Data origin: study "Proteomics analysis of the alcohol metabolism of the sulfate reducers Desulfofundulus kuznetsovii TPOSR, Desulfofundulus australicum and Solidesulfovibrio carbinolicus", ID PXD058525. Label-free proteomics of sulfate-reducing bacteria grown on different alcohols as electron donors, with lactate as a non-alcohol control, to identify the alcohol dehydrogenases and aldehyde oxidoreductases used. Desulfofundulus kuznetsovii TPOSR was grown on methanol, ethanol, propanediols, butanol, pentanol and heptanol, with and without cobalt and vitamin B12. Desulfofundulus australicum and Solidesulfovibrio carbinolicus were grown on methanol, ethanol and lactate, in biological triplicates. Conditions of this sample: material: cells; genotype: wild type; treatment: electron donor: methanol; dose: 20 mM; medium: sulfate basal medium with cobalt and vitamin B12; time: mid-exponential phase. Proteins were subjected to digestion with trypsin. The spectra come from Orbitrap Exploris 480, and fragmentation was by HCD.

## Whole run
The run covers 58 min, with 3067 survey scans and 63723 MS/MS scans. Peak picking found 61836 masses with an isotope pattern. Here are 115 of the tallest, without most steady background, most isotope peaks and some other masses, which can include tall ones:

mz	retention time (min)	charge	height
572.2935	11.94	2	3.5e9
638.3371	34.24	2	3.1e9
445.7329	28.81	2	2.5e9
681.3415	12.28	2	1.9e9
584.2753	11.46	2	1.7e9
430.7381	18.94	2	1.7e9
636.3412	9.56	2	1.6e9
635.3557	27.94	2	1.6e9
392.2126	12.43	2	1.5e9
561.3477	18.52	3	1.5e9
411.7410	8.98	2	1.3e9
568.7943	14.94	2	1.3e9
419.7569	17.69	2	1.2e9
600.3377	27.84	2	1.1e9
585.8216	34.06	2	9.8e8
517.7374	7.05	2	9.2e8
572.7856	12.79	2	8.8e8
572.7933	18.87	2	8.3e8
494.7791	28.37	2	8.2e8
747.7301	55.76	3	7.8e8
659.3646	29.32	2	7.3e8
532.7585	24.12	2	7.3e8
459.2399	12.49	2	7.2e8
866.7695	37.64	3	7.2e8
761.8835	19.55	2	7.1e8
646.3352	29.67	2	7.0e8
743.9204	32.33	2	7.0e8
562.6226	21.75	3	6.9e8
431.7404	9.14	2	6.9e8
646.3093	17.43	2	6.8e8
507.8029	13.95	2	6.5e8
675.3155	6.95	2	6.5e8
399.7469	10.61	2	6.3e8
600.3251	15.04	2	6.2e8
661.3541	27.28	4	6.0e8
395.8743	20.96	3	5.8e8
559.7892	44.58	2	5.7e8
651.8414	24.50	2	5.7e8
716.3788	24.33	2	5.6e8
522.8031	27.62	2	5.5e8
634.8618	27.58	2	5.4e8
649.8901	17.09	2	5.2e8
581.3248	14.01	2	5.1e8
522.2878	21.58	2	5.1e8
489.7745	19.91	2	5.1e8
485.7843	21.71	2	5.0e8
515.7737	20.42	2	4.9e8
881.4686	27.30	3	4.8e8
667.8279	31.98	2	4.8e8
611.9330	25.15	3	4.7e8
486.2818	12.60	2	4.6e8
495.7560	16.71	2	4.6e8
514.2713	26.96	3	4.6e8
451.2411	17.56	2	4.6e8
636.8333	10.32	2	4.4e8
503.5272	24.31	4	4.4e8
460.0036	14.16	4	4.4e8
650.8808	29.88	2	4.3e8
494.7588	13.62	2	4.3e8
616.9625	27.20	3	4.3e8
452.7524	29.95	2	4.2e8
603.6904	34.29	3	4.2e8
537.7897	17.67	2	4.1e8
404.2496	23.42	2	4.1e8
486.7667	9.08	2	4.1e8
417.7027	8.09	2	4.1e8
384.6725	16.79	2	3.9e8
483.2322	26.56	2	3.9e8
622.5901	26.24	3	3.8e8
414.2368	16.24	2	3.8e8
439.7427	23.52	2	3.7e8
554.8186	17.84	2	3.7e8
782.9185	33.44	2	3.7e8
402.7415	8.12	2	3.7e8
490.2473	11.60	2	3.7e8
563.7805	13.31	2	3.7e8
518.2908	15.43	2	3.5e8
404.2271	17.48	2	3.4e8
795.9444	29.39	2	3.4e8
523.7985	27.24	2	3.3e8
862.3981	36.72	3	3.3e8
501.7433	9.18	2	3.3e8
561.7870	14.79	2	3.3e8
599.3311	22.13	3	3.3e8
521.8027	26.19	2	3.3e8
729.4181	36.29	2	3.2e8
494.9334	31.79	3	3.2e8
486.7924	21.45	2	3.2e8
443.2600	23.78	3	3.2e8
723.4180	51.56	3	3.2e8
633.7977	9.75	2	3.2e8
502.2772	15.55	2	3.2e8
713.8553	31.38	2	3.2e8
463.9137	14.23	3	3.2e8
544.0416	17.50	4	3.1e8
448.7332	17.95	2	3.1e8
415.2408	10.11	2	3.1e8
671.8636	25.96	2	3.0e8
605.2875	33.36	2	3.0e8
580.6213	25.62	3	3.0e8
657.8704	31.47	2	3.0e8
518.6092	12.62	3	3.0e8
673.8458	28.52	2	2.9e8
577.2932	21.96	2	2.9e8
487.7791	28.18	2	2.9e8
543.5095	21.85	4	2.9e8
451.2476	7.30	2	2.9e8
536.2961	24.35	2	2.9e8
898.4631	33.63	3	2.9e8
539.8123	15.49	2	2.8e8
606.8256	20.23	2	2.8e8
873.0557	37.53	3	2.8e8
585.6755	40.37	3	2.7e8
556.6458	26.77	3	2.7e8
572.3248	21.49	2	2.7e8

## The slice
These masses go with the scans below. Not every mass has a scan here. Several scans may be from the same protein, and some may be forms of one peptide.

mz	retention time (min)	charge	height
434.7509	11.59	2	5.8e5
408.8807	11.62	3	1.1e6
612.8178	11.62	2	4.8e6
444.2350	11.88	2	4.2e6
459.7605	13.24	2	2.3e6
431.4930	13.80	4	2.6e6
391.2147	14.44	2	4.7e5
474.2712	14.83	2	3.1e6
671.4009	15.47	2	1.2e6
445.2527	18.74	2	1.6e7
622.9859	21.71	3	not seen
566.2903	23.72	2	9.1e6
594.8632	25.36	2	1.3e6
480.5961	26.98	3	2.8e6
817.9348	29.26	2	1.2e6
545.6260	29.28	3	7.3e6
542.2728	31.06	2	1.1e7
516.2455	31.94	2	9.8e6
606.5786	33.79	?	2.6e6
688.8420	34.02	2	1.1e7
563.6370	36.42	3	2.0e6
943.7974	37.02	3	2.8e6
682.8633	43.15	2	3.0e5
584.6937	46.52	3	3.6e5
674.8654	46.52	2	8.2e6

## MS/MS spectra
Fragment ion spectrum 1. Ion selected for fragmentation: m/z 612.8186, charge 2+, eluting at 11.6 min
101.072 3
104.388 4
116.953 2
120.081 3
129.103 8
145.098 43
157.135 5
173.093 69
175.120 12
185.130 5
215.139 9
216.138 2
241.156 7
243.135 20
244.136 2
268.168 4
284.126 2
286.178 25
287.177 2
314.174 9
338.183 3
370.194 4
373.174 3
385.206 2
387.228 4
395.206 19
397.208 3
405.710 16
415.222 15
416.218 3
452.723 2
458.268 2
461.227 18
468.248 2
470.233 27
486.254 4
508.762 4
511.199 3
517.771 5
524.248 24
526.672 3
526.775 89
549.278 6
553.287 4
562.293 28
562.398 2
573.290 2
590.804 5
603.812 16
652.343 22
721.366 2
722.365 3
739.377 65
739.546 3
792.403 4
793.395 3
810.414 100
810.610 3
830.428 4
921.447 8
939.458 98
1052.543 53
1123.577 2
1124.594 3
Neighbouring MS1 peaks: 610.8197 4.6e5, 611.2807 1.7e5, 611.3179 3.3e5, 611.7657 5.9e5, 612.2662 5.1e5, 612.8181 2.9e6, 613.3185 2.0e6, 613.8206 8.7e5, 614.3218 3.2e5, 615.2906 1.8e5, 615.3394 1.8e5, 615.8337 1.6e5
Annotation: 175.120 = y1 +R, 338.183 = y2 +Y, 395.206 = y3 +G, 524.248 = y4 +E, 652.343 = y5 +K, 739.377 = y6 +S, 370.194 = y6++, 810.414 = y7 +A, 405.710 = y7++, 939.458 = y8 +E, 470.233 = y8++, 1052.543 = y9 +L, 526.775 = y9++, 1123.577 = y10 +A, 562.293 = y10++, 173.093 = b2 +TA, 286.178 = b3 +L, 415.222 = b4 +E, 486.254 = b5 +A, 573.290 = b6 +S, 830.428 = b8 +KE, 721.366 = y6-H2O, 792.403 = y7-H2O, 793.395 = y7-NH3, 921.447 = y8-H2O, 461.227 = y8-H2O++, 517.771 = y9-H2O++, 553.287 = y10-H2O++, 268.168 = b3-H2O, 397.208 = b4-H2O, 468.248 = b5-H2O, 145.098 = a2, 387.228 = a4, 603.812 = precursor-H2O++, 157.135 = internal-AL-CO, 185.130 = internal-AL, 215.139 = internal-LE-CO, 243.135 = internal-LE, 314.174 = internal-ALE, 416.218 = internal-EASK
Best candidate: TALEASKEGYR (0.99)
Protein: TolC family protein (C3Y92_18560, A0A4V0YRA6, Solidesulfovibrio carbinolicus)

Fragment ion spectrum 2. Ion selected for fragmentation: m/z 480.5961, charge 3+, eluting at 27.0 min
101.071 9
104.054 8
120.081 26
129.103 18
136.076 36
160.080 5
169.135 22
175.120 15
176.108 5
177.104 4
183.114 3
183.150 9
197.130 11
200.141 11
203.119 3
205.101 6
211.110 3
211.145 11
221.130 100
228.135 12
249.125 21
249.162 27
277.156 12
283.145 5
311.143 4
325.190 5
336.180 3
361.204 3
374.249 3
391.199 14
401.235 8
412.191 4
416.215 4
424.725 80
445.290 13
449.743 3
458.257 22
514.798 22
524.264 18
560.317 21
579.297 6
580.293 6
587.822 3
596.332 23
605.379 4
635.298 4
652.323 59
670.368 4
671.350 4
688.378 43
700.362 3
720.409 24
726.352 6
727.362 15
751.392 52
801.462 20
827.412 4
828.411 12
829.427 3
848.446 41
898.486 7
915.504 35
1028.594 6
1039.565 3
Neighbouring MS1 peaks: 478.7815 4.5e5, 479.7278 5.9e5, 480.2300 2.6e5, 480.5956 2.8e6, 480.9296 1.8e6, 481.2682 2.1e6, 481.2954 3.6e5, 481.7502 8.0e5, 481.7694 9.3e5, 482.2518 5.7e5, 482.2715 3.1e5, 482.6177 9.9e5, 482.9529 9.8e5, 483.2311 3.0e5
Annotation: 175.120 = y1 +R, 374.249 = y3 +AK, 445.290 = y4 +A, 560.317 = y5 +D, 688.378 = y6 +Q, 801.462 = y7 +I, 401.235 = y7++, 915.504 = y8 +N, 458.257 = y8++, 1028.594 = y9 +L, 514.798 = y9++, 596.332 = y10++ +Y, 249.125 = b2 +TF, 412.191 = b3 +Y, 670.368 = y6-H2O, 671.350 = y6-NH3, 336.180 = y6-NH3++, 898.486 = y8-NH3, 449.743 = y8-NH3++, 587.822 = y10-NH3++, 221.130 = a2, 200.141 = internal-AK, 228.135 = internal-LN, 249.162 = internal-YL-CO, 277.156 = internal-YL, 283.145 = internal-FY-CO, 311.143 = internal-FY, 391.199 = internal-YLN, 101.071 = Imm-Q, 120.081 = Imm-F, 136.076 = Imm-Y
Best candidate: TFYLNIQDAAKR (0.99)
Protein: TolC family protein (C3Y92_18560, A0A4V0YRA6, Solidesulfovibrio carbinolicus)

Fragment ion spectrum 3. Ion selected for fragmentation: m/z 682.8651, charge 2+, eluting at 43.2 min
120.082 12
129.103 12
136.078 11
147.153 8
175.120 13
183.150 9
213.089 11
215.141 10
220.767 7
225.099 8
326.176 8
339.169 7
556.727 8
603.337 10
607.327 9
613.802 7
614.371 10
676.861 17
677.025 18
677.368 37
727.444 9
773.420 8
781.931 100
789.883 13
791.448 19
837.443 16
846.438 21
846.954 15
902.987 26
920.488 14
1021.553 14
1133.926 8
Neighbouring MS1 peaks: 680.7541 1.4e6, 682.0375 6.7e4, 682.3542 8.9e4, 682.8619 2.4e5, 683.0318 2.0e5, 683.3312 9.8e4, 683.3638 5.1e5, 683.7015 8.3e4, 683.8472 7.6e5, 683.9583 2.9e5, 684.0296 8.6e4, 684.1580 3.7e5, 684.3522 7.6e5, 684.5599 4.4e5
Annotation: 175.120 = y1 +R, 607.327 = y5, 791.448 = y7 +LA, 920.488 = y8 +E, 1021.553 = y9 +T, 213.089 = b2-H2O, 326.176 = b3-H2O
Best candidate: ETLTELAAM[+15.9949]LTR (0.90)
Protein: Aminotransferase (C3Y92_04630, A0A4P6HJ19, Solidesulfovibrio carbinolicus)

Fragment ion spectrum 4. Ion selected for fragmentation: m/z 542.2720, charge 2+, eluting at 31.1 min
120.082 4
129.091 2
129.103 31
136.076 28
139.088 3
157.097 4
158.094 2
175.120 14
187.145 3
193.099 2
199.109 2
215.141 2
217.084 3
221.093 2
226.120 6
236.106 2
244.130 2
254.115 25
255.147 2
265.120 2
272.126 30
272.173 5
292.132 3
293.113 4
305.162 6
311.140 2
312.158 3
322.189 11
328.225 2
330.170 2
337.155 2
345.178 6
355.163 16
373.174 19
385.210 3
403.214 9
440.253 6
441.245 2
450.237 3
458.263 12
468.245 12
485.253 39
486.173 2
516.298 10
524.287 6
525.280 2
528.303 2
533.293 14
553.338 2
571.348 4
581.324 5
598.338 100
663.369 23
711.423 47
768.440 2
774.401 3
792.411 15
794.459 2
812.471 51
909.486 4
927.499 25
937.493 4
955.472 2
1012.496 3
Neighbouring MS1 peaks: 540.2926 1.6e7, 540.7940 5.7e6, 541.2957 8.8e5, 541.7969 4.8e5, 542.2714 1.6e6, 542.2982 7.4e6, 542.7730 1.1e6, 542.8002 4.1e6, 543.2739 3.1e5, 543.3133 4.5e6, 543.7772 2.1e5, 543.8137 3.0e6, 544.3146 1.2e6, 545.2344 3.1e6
Annotation: 175.120 = y1 +R, 272.173 = y2 +P, 403.214 = y3 +M, 516.298 = y4 +I, 663.369 = y5 +F, 792.411 = y6 +E, 955.472 = y7 +Y, 1012.496 = y8 +G, 292.132 = b3 +AGY, 158.094 = y1-NH3, 255.147 = y2-NH3, 774.401 = y6-H2O, 120.082 = Imm-F, 136.076 = Imm-Y
Best candidate: AGYEFIMPR (0.99)
Protein: Aminotransferase (C3Y92_04630, A0A4P6HJ19, Solidesulfovibrio carbinolicus)

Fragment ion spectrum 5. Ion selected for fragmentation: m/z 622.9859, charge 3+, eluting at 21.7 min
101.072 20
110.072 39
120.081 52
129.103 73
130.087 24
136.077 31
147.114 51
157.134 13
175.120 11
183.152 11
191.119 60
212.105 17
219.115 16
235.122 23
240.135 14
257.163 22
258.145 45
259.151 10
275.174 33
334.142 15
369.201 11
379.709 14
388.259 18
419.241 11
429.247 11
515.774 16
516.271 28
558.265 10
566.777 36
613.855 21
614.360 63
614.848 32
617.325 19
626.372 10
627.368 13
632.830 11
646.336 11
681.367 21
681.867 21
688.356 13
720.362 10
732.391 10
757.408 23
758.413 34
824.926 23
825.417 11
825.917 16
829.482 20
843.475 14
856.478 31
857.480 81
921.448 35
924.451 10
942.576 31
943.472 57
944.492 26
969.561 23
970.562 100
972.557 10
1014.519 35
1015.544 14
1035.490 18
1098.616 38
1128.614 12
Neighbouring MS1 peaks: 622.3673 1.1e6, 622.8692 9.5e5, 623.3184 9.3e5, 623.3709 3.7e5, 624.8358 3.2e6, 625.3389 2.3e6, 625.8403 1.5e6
Annotation: 175.120 = y1 +R, 369.201 = y3 +HG, 516.271 = y4 +F, 617.325 = y5 +T, 688.356 = y6 +A, 943.472 = y9 +PAS, 1014.519 = y10 +A, 632.830 = y12++ +HL, 681.367 = y13++ +P, 824.926 = y16++ +DAT, 219.115 = b2 +AF, 334.142 = b3 +D, 924.451 = b9, 758.413 = y15-H2O++, 191.119 = a2, 240.135 = internal-APA, 419.241 = internal-PHLA, 110.072 = Imm-H, 120.081 = Imm-F, 681.867 = y13++ 13C
Best candidate: AFDATPHLAPASATFHGR (0.99)
Protein: SAM-dependent chlorinase/fluorinase (C3Y92_02060, A0A4P6HJU3, Solidesulfovibrio carbinolicus)
Another precursor seems to contribute: LRELNMVIQK, charge 2, m/z 622.37; its peaks: 147.114 = y1, 275.174 = y2, 388.259 = y3, 757.408 = b6, 856.478 = b7, 969.561 = b8

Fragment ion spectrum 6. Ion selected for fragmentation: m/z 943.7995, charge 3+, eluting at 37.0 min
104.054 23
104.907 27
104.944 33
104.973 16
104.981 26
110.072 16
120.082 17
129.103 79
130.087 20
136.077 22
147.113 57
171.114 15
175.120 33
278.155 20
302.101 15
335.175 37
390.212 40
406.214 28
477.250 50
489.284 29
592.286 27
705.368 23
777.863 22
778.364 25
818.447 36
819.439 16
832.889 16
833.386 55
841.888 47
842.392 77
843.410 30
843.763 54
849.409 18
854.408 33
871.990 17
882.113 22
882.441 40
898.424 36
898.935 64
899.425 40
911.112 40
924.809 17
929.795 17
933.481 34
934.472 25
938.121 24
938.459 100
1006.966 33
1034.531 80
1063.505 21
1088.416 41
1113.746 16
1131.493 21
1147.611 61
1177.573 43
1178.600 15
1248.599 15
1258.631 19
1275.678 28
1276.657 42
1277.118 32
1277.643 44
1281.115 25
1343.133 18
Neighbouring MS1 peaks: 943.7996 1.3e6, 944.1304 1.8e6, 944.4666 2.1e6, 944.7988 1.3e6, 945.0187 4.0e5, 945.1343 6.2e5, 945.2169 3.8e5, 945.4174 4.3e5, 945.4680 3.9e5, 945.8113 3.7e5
Annotation: nothing assigned
Best candidate: not identified

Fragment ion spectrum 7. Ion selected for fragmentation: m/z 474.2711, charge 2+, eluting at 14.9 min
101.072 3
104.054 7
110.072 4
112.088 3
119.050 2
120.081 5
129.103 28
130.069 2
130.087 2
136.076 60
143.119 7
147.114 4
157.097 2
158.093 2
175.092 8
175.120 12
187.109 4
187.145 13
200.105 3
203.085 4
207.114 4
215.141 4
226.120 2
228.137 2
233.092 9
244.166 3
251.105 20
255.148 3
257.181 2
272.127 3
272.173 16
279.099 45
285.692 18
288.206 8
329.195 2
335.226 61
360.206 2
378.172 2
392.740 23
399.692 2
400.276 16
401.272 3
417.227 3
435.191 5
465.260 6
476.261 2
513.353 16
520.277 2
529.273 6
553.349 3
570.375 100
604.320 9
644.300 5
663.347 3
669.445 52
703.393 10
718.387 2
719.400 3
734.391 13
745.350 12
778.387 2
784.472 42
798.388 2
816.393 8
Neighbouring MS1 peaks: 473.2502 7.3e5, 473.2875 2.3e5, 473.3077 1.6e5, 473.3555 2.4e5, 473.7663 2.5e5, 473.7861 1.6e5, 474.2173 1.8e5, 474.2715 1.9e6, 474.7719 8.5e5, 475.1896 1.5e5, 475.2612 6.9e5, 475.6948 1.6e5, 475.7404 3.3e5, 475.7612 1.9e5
Annotation: 175.120 = y1 +R, 272.173 = y2 +P, 513.353 = y4 +LK, 257.181 = y4++, 570.375 = y5 +G, 285.692 = y5++, 669.445 = y6 +V, 335.226 = y6++, 784.472 = y7 +D, 392.740 = y7++, 279.099 = b2 +YD, 378.172 = b3 +V, 435.191 = b4 +G, 158.093 = y1-NH3, 255.148 = y2-NH3, 553.349 = y5-NH3, 251.105 = a2, 129.103 = internal-VG-CO, 157.097 = internal-VG, 272.127 = internal-DVG, 112.088 = Imm-R-NH3, 136.076 = Imm-Y
Best candidate: YDVGLKPR (0.99)
Protein: TolC family protein (C3Y92_18560, A0A4V0YRA6, Solidesulfovibrio carbinolicus)

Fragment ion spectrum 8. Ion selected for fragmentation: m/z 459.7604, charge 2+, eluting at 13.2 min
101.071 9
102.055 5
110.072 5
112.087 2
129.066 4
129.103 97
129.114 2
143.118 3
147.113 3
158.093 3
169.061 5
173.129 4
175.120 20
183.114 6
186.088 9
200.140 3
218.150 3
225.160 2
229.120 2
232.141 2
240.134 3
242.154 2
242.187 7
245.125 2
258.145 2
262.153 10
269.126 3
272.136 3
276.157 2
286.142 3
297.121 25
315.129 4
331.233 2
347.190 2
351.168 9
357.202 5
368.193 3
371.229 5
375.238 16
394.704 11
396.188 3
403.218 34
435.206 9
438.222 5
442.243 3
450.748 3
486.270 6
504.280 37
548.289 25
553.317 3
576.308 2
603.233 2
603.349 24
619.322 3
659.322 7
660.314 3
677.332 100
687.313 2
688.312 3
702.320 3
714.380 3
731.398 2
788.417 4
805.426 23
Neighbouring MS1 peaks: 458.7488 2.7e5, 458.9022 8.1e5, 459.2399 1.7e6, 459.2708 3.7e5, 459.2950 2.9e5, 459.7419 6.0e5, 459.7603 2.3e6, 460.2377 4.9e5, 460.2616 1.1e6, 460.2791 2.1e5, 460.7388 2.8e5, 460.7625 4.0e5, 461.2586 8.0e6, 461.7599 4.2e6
Annotation: 175.120 = y1 +R, 435.206 = y3 +ME, 548.289 = y4 +L, 677.332 = y5 +E, 805.426 = y6 +K, 403.218 = y6++, 242.187 = b2 +IK, 371.229 = b3 +E, 158.093 = y1-NH3, 659.322 = y5-H2O, 394.704 = y6-NH3++, 225.160 = b2-NH3, 240.134 = internal-KE-H2O, 258.145 = internal-KE, 102.055 = Imm-E, 112.087 = Imm-R-NH3, 129.114 = Imm-R
Best candidate: IKELMER (0.95)
Protein: Small ribosomal subunit protein uS4 (rpsD, A0A1M4Z049, Desulfofundulus australicus)
Another precursor seems to contribute: EGQVELSR, charge 2, m/z 459.24; its peaks: 262.153 = y2, 315.129 = b3, 375.238 = y3, 504.280 = y4, 603.349 = y5

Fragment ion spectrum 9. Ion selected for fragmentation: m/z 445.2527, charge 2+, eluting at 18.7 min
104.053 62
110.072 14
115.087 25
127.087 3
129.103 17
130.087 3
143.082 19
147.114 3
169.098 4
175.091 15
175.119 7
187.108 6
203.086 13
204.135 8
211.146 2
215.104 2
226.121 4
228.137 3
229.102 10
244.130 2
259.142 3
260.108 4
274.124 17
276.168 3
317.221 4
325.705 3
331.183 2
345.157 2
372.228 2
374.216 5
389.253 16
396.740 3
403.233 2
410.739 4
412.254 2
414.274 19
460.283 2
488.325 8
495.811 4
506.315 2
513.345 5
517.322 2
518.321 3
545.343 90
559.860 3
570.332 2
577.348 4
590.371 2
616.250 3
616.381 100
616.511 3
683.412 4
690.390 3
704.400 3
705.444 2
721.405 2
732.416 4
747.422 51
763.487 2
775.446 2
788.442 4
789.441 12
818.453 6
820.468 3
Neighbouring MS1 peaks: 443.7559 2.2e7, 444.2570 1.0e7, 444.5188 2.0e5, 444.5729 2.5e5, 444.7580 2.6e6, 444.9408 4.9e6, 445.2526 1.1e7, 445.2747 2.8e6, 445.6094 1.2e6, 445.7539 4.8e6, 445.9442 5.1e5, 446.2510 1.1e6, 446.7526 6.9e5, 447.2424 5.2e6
Annotation: 175.119 = y1 +R, 276.168 = y2 +T, 389.253 = y3 +L, 488.325 = y4 +V, 545.343 = y5 +G, 616.381 = y6 +A, 747.422 = y7 +M, 374.216 = y7++, 818.453 = y8 +A, 143.082 = b2 +AA, 274.124 = b3 +M, 345.157 = b4 +A, 259.142 = y2-NH3, 372.228 = y3-NH3, 115.087 = a2, 175.091 = internal-AM-CO, 203.086 = internal-AM, 228.137 = internal-AGV, 260.108 = internal-MAG, 104.053 = Imm-M
Best candidate: AAMAGVLTR (0.99)
Protein: Aminotransferase (C3Y92_04630, A0A4P6HJ19, Solidesulfovibrio carbinolicus)

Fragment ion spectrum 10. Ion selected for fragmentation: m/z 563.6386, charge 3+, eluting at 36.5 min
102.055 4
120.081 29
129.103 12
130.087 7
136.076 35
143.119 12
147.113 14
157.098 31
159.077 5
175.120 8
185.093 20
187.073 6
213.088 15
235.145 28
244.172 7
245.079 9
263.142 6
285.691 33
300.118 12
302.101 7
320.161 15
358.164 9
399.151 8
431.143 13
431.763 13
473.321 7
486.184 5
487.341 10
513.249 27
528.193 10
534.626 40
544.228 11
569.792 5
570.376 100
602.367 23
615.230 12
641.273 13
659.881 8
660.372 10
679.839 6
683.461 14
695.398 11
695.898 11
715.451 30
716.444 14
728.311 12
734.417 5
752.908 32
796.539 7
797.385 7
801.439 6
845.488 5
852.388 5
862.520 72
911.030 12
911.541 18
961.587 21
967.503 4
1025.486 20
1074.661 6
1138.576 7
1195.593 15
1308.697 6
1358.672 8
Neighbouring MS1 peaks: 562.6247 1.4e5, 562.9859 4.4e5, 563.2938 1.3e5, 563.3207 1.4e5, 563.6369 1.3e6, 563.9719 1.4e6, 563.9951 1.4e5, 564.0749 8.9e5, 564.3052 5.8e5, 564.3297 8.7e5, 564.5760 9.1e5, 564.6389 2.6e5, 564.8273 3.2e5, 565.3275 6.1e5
Annotation: 147.113 = y1 +K, 487.341 = y4 +RLA, 244.172 = y4++, 602.367 = y5 +D, 715.451 = y6 +L, 862.520 = y7 +F, 431.763 = y7++, 961.587 = y8 +V, 1074.661 = y9 +L, 659.881 = y11++ +DE, 695.398 = y12++ +A, 752.908 = y13++ +D, 801.439 = y14++ +P, 534.626 = y14+++, 185.093 = b2 +SP, 300.118 = b3 +D, 486.184 = b5 +AD, 615.230 = b6 +E, 728.311 = b7 +L, 1358.672 = b12, 679.839 = b12++, 129.103 = y1-H2O, 130.087 = y1-NH3, 845.488 = y7-NH3, 157.098 = a2, 159.077 = internal-DA-CO, 187.073 = internal-DA, 213.088 = internal-PD, 245.079 = internal-DE, 302.101 = internal-DAD, 358.164 = internal-DEL, 399.151 = internal-PDAD, 431.143 = internal-DADE, 528.193 = internal-PDADE, 102.055 = Imm-E, 120.081 = Imm-F, 695.898 = y12++ 13C
Best candidate: SPDADELVFLDRLAK (0.99)
Protein: Aminotransferase (C3Y92_04630, A0A4P6HJ19, Solidesulfovibrio carbinolicus)
Another precursor seems to contribute: VYGLPLRDEGELDLLPGLKR, charge 4, m/z 564.07; its peaks: 175.120 = y1, 263.142 = b2, 320.161 = b3, 473.321 = y4, 570.376 = y5, 683.461 = y6

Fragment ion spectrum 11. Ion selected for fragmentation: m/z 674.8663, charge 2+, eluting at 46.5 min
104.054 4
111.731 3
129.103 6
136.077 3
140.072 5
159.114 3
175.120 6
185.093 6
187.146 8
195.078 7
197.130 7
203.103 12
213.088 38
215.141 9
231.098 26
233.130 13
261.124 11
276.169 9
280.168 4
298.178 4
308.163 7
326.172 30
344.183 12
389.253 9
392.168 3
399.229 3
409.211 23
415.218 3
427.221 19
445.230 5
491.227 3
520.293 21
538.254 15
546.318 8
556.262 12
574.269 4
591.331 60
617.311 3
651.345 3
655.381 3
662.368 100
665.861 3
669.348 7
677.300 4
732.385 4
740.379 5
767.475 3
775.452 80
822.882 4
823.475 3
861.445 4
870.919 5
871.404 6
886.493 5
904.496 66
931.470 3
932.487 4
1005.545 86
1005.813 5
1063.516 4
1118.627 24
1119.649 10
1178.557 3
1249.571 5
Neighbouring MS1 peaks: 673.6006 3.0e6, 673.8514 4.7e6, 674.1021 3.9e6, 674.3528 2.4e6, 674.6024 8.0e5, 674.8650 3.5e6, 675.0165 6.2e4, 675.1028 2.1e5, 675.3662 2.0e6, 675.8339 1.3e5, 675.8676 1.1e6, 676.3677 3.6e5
Relative to scan 3, this peptide measures about 16.00 Da lighter. The peaks in common include that scan's y1. Moved by the same mass: scan 3's y5 to 591.331, y7 to 775.452, y8 to 904.496, y9 to 1005.545.
Annotation: 175.120 = y1 +R, 276.169 = y2 +T, 389.253 = y3 +L, 520.293 = y4 +M, 591.331 = y5 +A, 662.368 = y6 +A, 775.452 = y7 +L, 904.496 = y8 +E, 1005.545 = y9 +T, 1118.627 = y10 +L, 231.098 = b2 +ET, 344.183 = b3 +L, 445.230 = b4 +T, 574.269 = b5 +E, 886.493 = y8-H2O, 213.088 = b2-H2O, 326.172 = b3-H2O, 427.221 = b4-H2O, 556.262 = b5-H2O, 669.348 = b6-H2O, 740.379 = b7-H2O, 203.103 = a2, 665.861 = precursor-H2O++, 187.146 = internal-TL-CO, 197.130 = internal-TL-H2O, 215.141 = internal-TL, 415.218 = internal-TELA, 104.054 = Imm-M
Best candidate: ETLTELAAMLTR (0.99)
Protein: Aminotransferase (C3Y92_04630, A0A4P6HJ19, Solidesulfovibrio carbinolicus)

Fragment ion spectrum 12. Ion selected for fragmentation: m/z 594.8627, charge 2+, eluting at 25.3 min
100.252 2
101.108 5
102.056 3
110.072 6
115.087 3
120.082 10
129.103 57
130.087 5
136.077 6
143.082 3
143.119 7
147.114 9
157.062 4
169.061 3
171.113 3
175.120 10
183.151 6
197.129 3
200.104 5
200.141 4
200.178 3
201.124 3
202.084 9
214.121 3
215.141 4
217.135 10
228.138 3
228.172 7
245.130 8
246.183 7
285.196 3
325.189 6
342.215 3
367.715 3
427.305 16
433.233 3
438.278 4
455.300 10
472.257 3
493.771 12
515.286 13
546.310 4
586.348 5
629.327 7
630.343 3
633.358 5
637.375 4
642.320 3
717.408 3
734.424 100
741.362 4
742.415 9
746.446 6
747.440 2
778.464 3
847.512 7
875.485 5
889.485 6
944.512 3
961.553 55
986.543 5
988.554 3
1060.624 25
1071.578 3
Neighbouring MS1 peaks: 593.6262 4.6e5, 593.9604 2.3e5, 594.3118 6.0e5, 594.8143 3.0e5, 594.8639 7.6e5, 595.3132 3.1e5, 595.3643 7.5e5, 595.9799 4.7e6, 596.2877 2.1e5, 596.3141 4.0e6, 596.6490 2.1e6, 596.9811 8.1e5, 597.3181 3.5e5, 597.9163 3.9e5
Annotation: 175.120 = y1 +R, 637.375 = y5, 734.424 = y6 +P, 367.715 = y6++, 847.512 = y7 +I, 961.553 = y8 +N, 1060.624 = y9 +V, 228.172 = b2 +KV, 342.215 = b3 +N, 455.300 = b4 +I, 325.189 = b3-NH3, 438.278 = b4-NH3, 101.108 = a1, 200.178 = a2, 427.305 = a4, 586.348 = precursor-NH3++, 200.141 = internal-NI-CO, 214.121 = internal-VN, 228.138 = internal-NI, 136.077 = Imm-Y
Best candidate: KVNIPSYLVR (0.99)
Protein: a variant or close relative of Small ribosomal subunit protein uS4 (rpsD, A0A1M4Z049, Desulfofundulus australicus)
Another precursor seems to contribute: SNPFINPGDVK, charge 2, m/z 594.31; its peaks: 147.114 = y1, 202.084 = b2, 246.183 = y2, 515.286 = y5, 629.327 = y6, 742.415 = y7, 889.485 = y8, 986.543 = y9

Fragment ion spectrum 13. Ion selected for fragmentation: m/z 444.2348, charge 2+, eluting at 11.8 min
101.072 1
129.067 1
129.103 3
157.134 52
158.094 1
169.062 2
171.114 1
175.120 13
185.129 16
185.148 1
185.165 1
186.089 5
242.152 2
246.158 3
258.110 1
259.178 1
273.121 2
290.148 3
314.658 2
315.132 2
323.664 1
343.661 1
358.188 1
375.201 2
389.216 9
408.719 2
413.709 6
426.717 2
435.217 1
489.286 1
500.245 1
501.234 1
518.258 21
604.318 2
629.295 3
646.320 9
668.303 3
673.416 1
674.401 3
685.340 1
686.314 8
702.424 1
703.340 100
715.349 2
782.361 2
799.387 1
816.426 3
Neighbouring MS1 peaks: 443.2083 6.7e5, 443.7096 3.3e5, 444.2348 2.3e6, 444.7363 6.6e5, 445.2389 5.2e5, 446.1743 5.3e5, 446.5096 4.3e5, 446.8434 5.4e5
Annotation: 175.120 = y1 +R, 290.148 = y2 +D, 389.216 = y3 +V, 518.258 = y4 +E, 646.320 = y5 +Q, 323.664 = y5++, 703.340 = y6 +G, 816.426 = y7 +L, 408.719 = y7++, 185.129 = b2 +AL, 242.152 = b3 +G, 158.094 = y1-NH3, 273.121 = y2-NH3, 500.245 = y4-H2O, 501.234 = y4-NH3, 629.295 = y5-NH3, 314.658 = y5-H2O++, 686.314 = y6-NH3, 343.661 = y6-NH3++, 157.134 = a2, 171.114 = internal-LG, 186.089 = internal-GQ, 258.110 = internal-QE, 315.132 = internal-GQE, 101.072 = Imm-Q
Best candidate: ALGQEVDR (0.99)
Protein: Aminotransferase (C3Y92_04630, A0A4P6HJ19, Solidesulfovibrio carbinolicus)

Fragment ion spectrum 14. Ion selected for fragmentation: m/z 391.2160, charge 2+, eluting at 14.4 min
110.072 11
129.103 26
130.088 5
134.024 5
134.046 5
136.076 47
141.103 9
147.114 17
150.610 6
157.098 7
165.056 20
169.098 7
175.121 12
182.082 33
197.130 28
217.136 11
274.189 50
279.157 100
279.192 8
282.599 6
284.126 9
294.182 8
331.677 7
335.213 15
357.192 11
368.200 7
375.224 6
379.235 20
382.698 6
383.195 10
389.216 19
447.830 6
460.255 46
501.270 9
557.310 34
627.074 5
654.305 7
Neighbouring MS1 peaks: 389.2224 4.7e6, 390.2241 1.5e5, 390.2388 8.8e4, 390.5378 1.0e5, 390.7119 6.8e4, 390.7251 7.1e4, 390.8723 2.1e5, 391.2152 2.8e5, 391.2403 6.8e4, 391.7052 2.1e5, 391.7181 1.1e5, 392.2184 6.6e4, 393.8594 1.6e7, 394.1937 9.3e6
Annotation: nothing assigned
Best candidate: none found

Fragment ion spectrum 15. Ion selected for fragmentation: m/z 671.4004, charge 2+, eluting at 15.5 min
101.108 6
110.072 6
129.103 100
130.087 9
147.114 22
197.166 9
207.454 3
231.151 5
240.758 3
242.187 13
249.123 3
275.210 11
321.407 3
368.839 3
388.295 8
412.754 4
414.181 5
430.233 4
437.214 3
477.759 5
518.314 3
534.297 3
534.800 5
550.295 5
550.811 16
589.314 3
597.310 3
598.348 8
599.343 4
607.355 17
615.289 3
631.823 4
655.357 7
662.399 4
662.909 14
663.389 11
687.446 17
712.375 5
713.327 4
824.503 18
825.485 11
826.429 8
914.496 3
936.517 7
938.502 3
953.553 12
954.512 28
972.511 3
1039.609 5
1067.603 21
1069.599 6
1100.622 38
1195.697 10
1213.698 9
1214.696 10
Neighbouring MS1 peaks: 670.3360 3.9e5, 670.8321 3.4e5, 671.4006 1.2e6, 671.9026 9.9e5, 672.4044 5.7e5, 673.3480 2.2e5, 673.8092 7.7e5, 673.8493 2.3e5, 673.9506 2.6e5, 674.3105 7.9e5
Annotation: 147.114 = y1 +K, 275.210 = y2 +K, 388.295 = y3 +L, 687.446 = y6 +GLE, 824.503 = y7 +H, 412.754 = y7++, 953.553 = y8 +E, 1100.622 = y9 +F, 550.811 = y9++, 1213.698 = y10 +I, 607.355 = y10++, 242.187 = b2 +KI, 655.357 = b5 +FEH, 712.375 = b6 +G, 954.512 = b8 +LE, 477.759 = b8++, 1067.603 = b9 +L, 534.297 = b9++, 1195.697 = b10 +K, 598.348 = b10++, 129.103 = y1-H2O, 130.087 = y1-NH3, 936.517 = y8-NH3, 101.108 = a1, 662.399 = precursor-H2O++, 414.181 = internal-FEH, 437.214 = internal-EHGL, 110.072 = Imm-H, 1214.696 = y10 13C
Best candidate: KIFEHGLELKK (0.99)
Protein: Aminotransferase (C3Y92_04630, A0A4P6HJ19, Solidesulfovibrio carbinolicus)

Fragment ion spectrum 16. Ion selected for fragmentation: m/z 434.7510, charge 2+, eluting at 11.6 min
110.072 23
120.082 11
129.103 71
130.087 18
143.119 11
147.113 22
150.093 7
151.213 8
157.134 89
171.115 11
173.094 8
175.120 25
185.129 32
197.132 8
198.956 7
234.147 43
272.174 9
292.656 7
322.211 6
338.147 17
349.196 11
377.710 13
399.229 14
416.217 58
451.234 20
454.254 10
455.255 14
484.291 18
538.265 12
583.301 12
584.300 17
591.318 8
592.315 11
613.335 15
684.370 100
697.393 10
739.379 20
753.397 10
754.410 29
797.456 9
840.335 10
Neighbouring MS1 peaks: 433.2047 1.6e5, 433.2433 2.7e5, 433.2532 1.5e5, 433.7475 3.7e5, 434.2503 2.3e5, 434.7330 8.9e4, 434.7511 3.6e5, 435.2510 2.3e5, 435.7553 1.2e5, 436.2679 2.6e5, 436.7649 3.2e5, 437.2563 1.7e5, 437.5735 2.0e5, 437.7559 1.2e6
Annotation: 147.113 = y1 +K, 234.147 = y2 +S, 484.291 = y4 +HL, 613.335 = y5 +E, 684.370 = y6 +A, 797.456 = y7 +L, 399.229 = y7++, 185.129 = b2 +AL, 129.103 = y1-H2O, 130.087 = y1-NH3, 157.134 = a2, 338.147 = internal-AEH, 451.234 = internal-LAEH, 110.072 = Imm-H
Best candidate: ALAEHLSK (0.99)
Protein: Aminotransferase (C3Y92_04630, A0A4P6HJ19, Solidesulfovibrio carbinolicus)

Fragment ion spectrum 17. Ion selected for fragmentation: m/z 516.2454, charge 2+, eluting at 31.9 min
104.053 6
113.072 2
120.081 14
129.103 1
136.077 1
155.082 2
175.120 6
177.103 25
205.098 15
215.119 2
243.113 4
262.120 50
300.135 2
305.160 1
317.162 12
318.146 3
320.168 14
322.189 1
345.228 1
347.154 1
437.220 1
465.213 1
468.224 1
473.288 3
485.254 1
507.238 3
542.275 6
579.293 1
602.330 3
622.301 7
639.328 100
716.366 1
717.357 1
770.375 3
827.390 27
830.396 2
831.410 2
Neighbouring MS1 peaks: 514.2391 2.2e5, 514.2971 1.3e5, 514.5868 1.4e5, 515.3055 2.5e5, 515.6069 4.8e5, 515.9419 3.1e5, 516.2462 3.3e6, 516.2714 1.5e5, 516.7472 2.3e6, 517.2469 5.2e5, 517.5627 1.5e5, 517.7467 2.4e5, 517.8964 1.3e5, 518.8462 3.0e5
Annotation: 175.120 = y1 +R, 322.189 = y2 +F, 485.254 = y3 +Y, 542.275 = y4 +G, 639.328 = y5 +P, 320.168 = y5++, 770.375 = y6 +M, 827.390 = y7 +G, 205.098 = b2 +GF, 262.120 = b3 +G, 305.160 = y2-NH3, 468.224 = y3-NH3, 622.301 = y5-NH3, 177.103 = a2, 507.238 = precursor-H2O++, 155.082 = internal-PG, 318.146 = internal-PGY, 465.213 = internal-PGYF, 104.053 = Imm-M, 120.081 = Imm-F, 136.077 = Imm-Y
Best candidate: GFGMPGYFR (0.99)
Protein: Aminotransferase (C3Y92_04630, A0A4P6HJ19, Solidesulfovibrio carbinolicus)

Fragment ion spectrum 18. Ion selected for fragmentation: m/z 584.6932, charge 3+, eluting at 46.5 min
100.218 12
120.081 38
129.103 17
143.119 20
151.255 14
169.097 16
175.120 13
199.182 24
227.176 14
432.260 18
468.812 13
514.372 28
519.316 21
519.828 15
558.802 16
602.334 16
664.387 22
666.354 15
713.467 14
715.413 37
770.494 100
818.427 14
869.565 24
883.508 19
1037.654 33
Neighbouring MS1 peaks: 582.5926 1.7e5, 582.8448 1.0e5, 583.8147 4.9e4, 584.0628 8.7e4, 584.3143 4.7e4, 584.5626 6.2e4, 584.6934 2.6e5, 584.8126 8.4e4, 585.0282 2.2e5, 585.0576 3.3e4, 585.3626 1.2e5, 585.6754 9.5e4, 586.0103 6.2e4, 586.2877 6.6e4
Annotation: 175.120 = y1 +R, 514.372 = y4 +LLL, 713.467 = y6 +QA, 770.494 = y7 +G, 869.565 = y8 +V, 1037.654 = y10 +PA, 227.176 = b2 +IL, 715.413 = b7, 883.508 = b9 +PA, 199.182 = a2, 169.097 = internal-AP, 120.081 = Imm-F
Best candidate: ILGFVNAPAVGQALLLR (0.90)
Protein: Aminotransferase (C3Y92_04630, A0A4P6HJ19, Solidesulfovibrio carbinolicus)

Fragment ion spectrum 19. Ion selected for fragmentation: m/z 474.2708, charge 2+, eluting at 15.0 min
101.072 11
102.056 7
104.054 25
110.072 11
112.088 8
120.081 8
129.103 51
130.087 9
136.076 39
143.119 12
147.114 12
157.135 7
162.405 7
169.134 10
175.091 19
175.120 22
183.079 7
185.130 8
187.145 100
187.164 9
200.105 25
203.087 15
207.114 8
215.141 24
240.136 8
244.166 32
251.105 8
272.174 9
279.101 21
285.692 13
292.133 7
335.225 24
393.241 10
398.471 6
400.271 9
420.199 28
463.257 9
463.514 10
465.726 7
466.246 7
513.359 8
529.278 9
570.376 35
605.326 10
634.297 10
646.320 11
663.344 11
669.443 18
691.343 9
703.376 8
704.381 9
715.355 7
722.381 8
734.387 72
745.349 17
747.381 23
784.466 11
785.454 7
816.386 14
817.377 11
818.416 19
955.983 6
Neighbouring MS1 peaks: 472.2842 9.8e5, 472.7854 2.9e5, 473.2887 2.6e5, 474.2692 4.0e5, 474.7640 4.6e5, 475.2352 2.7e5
The same precursor as scan 7 and at about the same time. Recurring here: that scan's y1, y2, y4, y5, y5++, y6, y6++ and y7.
Annotation: 175.120 = y1 +R, 272.174 = y2 +P, 400.271 = y3 +K, 513.359 = y4 +L, 570.376 = y5 +G, 285.692 = y5++, 669.443 = y6 +V, 335.225 = y6++, 784.466 = y7 +D, 279.101 = b2 +YD, 251.105 = a2, 112.088 = Imm-R-NH3, 136.076 = Imm-Y
Best candidate: YDVGLKPR (0.99)
Protein: TolC family protein (C3Y92_18560, A0A4V0YRA6, Solidesulfovibrio carbinolicus)

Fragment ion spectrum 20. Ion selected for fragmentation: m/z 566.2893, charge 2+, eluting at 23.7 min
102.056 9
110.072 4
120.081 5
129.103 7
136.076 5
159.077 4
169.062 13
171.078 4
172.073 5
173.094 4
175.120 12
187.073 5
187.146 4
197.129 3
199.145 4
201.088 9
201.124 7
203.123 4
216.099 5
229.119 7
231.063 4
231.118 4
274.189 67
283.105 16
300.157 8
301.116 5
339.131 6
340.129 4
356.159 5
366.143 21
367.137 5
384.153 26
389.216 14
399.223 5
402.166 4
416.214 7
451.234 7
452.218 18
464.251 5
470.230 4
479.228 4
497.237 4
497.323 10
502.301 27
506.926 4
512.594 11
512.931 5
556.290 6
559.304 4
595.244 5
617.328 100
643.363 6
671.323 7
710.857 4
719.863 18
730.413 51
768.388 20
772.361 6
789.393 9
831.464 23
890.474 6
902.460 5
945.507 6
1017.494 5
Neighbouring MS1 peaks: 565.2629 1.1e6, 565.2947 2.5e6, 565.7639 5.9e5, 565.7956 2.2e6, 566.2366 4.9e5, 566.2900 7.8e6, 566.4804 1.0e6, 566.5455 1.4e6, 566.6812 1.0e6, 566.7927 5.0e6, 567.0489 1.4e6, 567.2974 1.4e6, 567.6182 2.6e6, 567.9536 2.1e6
Annotation: 175.120 = y1 +R, 274.189 = y2 +V, 389.216 = y3 +D, 502.301 = y4 +L, 617.328 = y5 +D, 730.413 = y6 +L, 831.464 = y7 +T, 945.507 = y8 +N, 187.073 = b2 +EG, 301.116 = b3 +N, 402.166 = b4 +T, 464.251 = y8-H2O++, 169.062 = b2-H2O, 283.105 = b3-H2O, 384.153 = b4-H2O, 497.237 = b5-H2O, 102.056 = a1, 159.077 = a2, 172.073 = internal-GN, 201.124 = internal-LD-CO, 216.099 = internal-NT, 229.119 = internal-LD
Best candidate: EGNTLDLDVR (0.99)
Protein: TolC family protein (C3Y92_18560, A0A4V0YRA6, Solidesulfovibrio carbinolicus)

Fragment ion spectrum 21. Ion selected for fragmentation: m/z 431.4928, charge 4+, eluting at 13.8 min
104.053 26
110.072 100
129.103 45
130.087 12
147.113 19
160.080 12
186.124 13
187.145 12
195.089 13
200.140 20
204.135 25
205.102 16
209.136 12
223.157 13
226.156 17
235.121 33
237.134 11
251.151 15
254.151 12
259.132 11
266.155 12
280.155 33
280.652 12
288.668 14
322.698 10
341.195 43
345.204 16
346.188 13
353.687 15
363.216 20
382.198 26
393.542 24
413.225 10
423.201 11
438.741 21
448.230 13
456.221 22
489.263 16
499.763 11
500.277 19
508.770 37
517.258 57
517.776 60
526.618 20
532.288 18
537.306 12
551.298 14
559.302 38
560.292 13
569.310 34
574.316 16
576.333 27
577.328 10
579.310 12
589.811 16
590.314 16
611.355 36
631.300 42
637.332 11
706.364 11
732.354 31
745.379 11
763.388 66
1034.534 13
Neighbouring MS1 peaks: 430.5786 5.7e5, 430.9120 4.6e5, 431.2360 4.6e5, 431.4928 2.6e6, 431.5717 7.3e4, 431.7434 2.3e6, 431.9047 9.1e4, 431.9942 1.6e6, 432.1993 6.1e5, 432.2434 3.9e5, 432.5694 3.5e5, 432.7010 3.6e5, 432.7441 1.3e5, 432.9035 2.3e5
Annotation: nothing assigned
Best candidate: unknown

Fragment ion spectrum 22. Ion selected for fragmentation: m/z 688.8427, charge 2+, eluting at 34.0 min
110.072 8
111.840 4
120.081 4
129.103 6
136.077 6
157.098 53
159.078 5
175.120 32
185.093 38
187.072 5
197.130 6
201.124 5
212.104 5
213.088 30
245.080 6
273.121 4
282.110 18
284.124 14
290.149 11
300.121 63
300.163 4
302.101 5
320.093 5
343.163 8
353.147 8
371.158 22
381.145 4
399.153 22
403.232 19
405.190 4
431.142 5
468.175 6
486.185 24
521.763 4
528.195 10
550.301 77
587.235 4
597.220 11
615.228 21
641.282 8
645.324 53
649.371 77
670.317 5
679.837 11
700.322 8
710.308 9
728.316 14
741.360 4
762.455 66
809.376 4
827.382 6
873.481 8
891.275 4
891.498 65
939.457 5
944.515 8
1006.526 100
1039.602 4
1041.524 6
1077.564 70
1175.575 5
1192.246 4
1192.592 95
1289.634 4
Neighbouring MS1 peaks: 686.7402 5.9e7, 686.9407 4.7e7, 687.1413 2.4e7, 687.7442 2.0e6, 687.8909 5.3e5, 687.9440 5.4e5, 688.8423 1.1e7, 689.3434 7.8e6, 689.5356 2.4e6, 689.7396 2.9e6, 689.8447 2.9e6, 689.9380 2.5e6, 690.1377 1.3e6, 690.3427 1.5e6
Against scan 10, the neutral mass is about 312.22 Da lighter. The peaks in common include scan 10's b2, b3, b5, b6 and b7. Moved by the same mass: that scan's y4 to 175.120 (y1 here), y5 to 290.149 (y2 here), y6 to 403.232 (y3 here), y7 to 550.301 (y4 here), y8 to 649.371 (y5 here).
Annotation: 175.120 = y1 +R, 290.149 = y2 +D, 403.232 = y3 +L, 550.301 = y4 +F, 649.371 = y5 +V, 762.455 = y6 +L, 891.498 = y7 +E, 1006.526 = y8 +D, 1077.564 = y9 +A, 1192.592 = y10 +D, 1289.634 = y11 +P, 645.324 = y11++, 185.093 = b2 +SP, 300.121 = b3 +D, 371.158 = b4 +A, 486.185 = b5 +D, 615.228 = b6 +E, 728.316 = b7 +L, 827.382 = b8 +V, 273.121 = y2-NH3, 873.481 = y7-H2O, 282.110 = b3-H2O, 353.147 = b4-H2O, 468.175 = b5-H2O, 597.220 = b6-H2O, 710.308 = b7-H2O, 809.376 = b8-H2O, 157.098 = a2, 343.163 = a4, 587.235 = a6, 700.322 = a7, 679.837 = precursor-H2O++, 159.078 = internal-DA-CO, 187.072 = internal-DA, 213.088 = internal-PD, 245.080 = internal-DE, 284.124 = internal-PDA, 302.101 = internal-DAD, 399.153 = internal-PDAD, 431.142 = internal-DADE, 528.195 = internal-PDADE, 641.282 = internal-PDADEL, 120.081 = Imm-F
Best candidate: SPDADELVFLDR (0.99)
Protein: Aminotransferase (C3Y92_04630, A0A4P6HJ19, Solidesulfovibrio carbinolicus)

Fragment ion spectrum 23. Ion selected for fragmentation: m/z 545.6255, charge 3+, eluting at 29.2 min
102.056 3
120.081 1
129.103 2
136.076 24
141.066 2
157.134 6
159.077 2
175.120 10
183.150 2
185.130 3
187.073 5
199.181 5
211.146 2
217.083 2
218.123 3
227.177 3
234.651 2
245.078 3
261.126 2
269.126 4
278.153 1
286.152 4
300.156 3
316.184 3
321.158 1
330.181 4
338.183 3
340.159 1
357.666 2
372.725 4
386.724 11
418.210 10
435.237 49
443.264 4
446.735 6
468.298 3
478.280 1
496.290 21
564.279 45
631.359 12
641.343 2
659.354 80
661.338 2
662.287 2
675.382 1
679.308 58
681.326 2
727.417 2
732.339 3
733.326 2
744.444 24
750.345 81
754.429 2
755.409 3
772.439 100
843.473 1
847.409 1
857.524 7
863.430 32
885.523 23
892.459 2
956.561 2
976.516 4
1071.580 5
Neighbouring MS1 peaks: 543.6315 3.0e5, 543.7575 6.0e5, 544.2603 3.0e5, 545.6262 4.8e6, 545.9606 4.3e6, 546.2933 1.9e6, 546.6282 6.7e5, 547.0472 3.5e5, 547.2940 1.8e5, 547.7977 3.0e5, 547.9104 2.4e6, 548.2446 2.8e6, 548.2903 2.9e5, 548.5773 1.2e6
Annotation: 175.120 = y1 +R, 338.183 = y2 +Y, 435.237 = y3 +P, 218.123 = y3++, 564.279 = y4 +E, 679.308 = y5 +D, 340.159 = y5++, 750.345 = y6 +A, 863.430 = y7 +L, 976.516 = y8 +L, 286.152 = b2 +ER, 496.290 = b4 +PI, 659.354 = b5 +Y, 330.181 = b5++, 772.439 = b6 +L, 386.724 = b6++, 885.523 = b7 +L, 443.264 = b7++, 956.561 = b8 +A, 1071.580 = b9 +D, 321.158 = y2-NH3, 418.210 = y3-NH3, 662.287 = y5-NH3, 732.339 = y6-H2O, 269.126 = b2-NH3, 478.280 = b4-H2O, 641.343 = b5-H2O, 754.429 = b6-H2O, 755.409 = b6-NH3, 102.056 = a1, 468.298 = a4, 631.359 = a5, 744.444 = a6, 857.524 = a7, 157.134 = internal-LA-CO, 159.077 = internal-AD-CO, 183.150 = internal-PI-CO, 185.130 = internal-LA, 187.073 = internal-AD, 199.181 = internal-LL-CO, 211.146 = internal-PI, 217.083 = internal-DE-CO, 227.177 = internal-LL, 245.078 = internal-DE, 261.126 = internal-PY, 300.156 = internal-LAD, 136.076 = Imm-Y
Best candidate: ERPIYLLADEPYR (0.99)
Protein: Aminotransferase (C3Y92_04630, A0A4P6HJ19, Solidesulfovibrio carbinolicus)

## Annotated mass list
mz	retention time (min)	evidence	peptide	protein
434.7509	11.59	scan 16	ALAEHLSK	Aminotransferase (A0A4P6HJ19)
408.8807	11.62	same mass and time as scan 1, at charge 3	TALEASKEGYR	TolC family protein (A0A4V0YRA6)
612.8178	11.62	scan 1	TALEASKEGYR	TolC family protein (A0A4V0YRA6)
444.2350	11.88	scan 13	ALGQEVDR	Aminotransferase (A0A4P6HJ19)
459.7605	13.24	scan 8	IKELMER	rpsD
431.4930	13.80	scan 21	unknown	-
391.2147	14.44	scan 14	unknown	-
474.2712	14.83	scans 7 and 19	YDVGLKPR	TolC family protein (A0A4V0YRA6)
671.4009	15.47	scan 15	KIFEHGLELKK	Aminotransferase (A0A4P6HJ19)
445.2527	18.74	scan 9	AAMAGVLTR	Aminotransferase (A0A4P6HJ19)
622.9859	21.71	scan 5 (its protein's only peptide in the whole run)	AFDATPHLAPASATFHGR	SAM-dependent chlorinase/fluorinase (A0A4P6HJU3) (rests on one peptide)
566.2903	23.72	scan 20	EGNTLDLDVR	TolC family protein (A0A4V0YRA6)
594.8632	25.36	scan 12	KVNIPSYLVR	a variant or close relative of rpsD
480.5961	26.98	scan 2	TFYLNIQDAAKR	TolC family protein (A0A4V0YRA6)
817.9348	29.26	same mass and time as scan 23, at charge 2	ERPIYLLADEPYR	Aminotransferase (A0A4P6HJ19)
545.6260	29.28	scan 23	ERPIYLLADEPYR	Aminotransferase (A0A4P6HJ19)
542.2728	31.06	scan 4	AGYEFIMPR	Aminotransferase (A0A4P6HJ19)
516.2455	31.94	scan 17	GFGMPGYFR	Aminotransferase (A0A4P6HJ19)
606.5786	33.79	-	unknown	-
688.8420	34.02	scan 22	SPDADELVFLDR	Aminotransferase (A0A4P6HJ19)
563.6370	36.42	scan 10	SPDADELVFLDRLAK	Aminotransferase (A0A4P6HJ19)
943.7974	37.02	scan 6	unknown	-
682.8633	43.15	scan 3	ETLTELAAM[+15.9949]LTR	Aminotransferase (A0A4P6HJ19)
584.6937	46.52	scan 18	ILGFVNAPAVGQALLLR	Aminotransferase (A0A4P6HJ19)
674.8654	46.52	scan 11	ETLTELAAMLTR	Aminotransferase (A0A4P6HJ19)

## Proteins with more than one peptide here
- Scans 1, 2, 7, 19 and 20: 4 peptides of TolC family protein (C3Y92_18560, A0A4V0YRA6, Solidesulfovibrio carbinolicus). These scans cover residues 271-278, 384-393, 451-462 and 468-478 of its 537 residues.
- Scans 3, 4, 9, 10, 11, 13, 15, 16, 17, 18, 22 and 23: 11 peptides of Aminotransferase (C3Y92_04630, A0A4P6HJ19, Solidesulfovibrio carbinolicus). These scans cover residues 20-30, 84-91, 190-201, 207-219, 280-304, 312-329, 338-352 and 362-370 of its 393 residues.
- Scans 8 and 12: 2 peptides of Small ribosomal subunit protein uS4 (rpsD, A0A1M4Z049, Desulfofundulus australicus) or of its close relatives.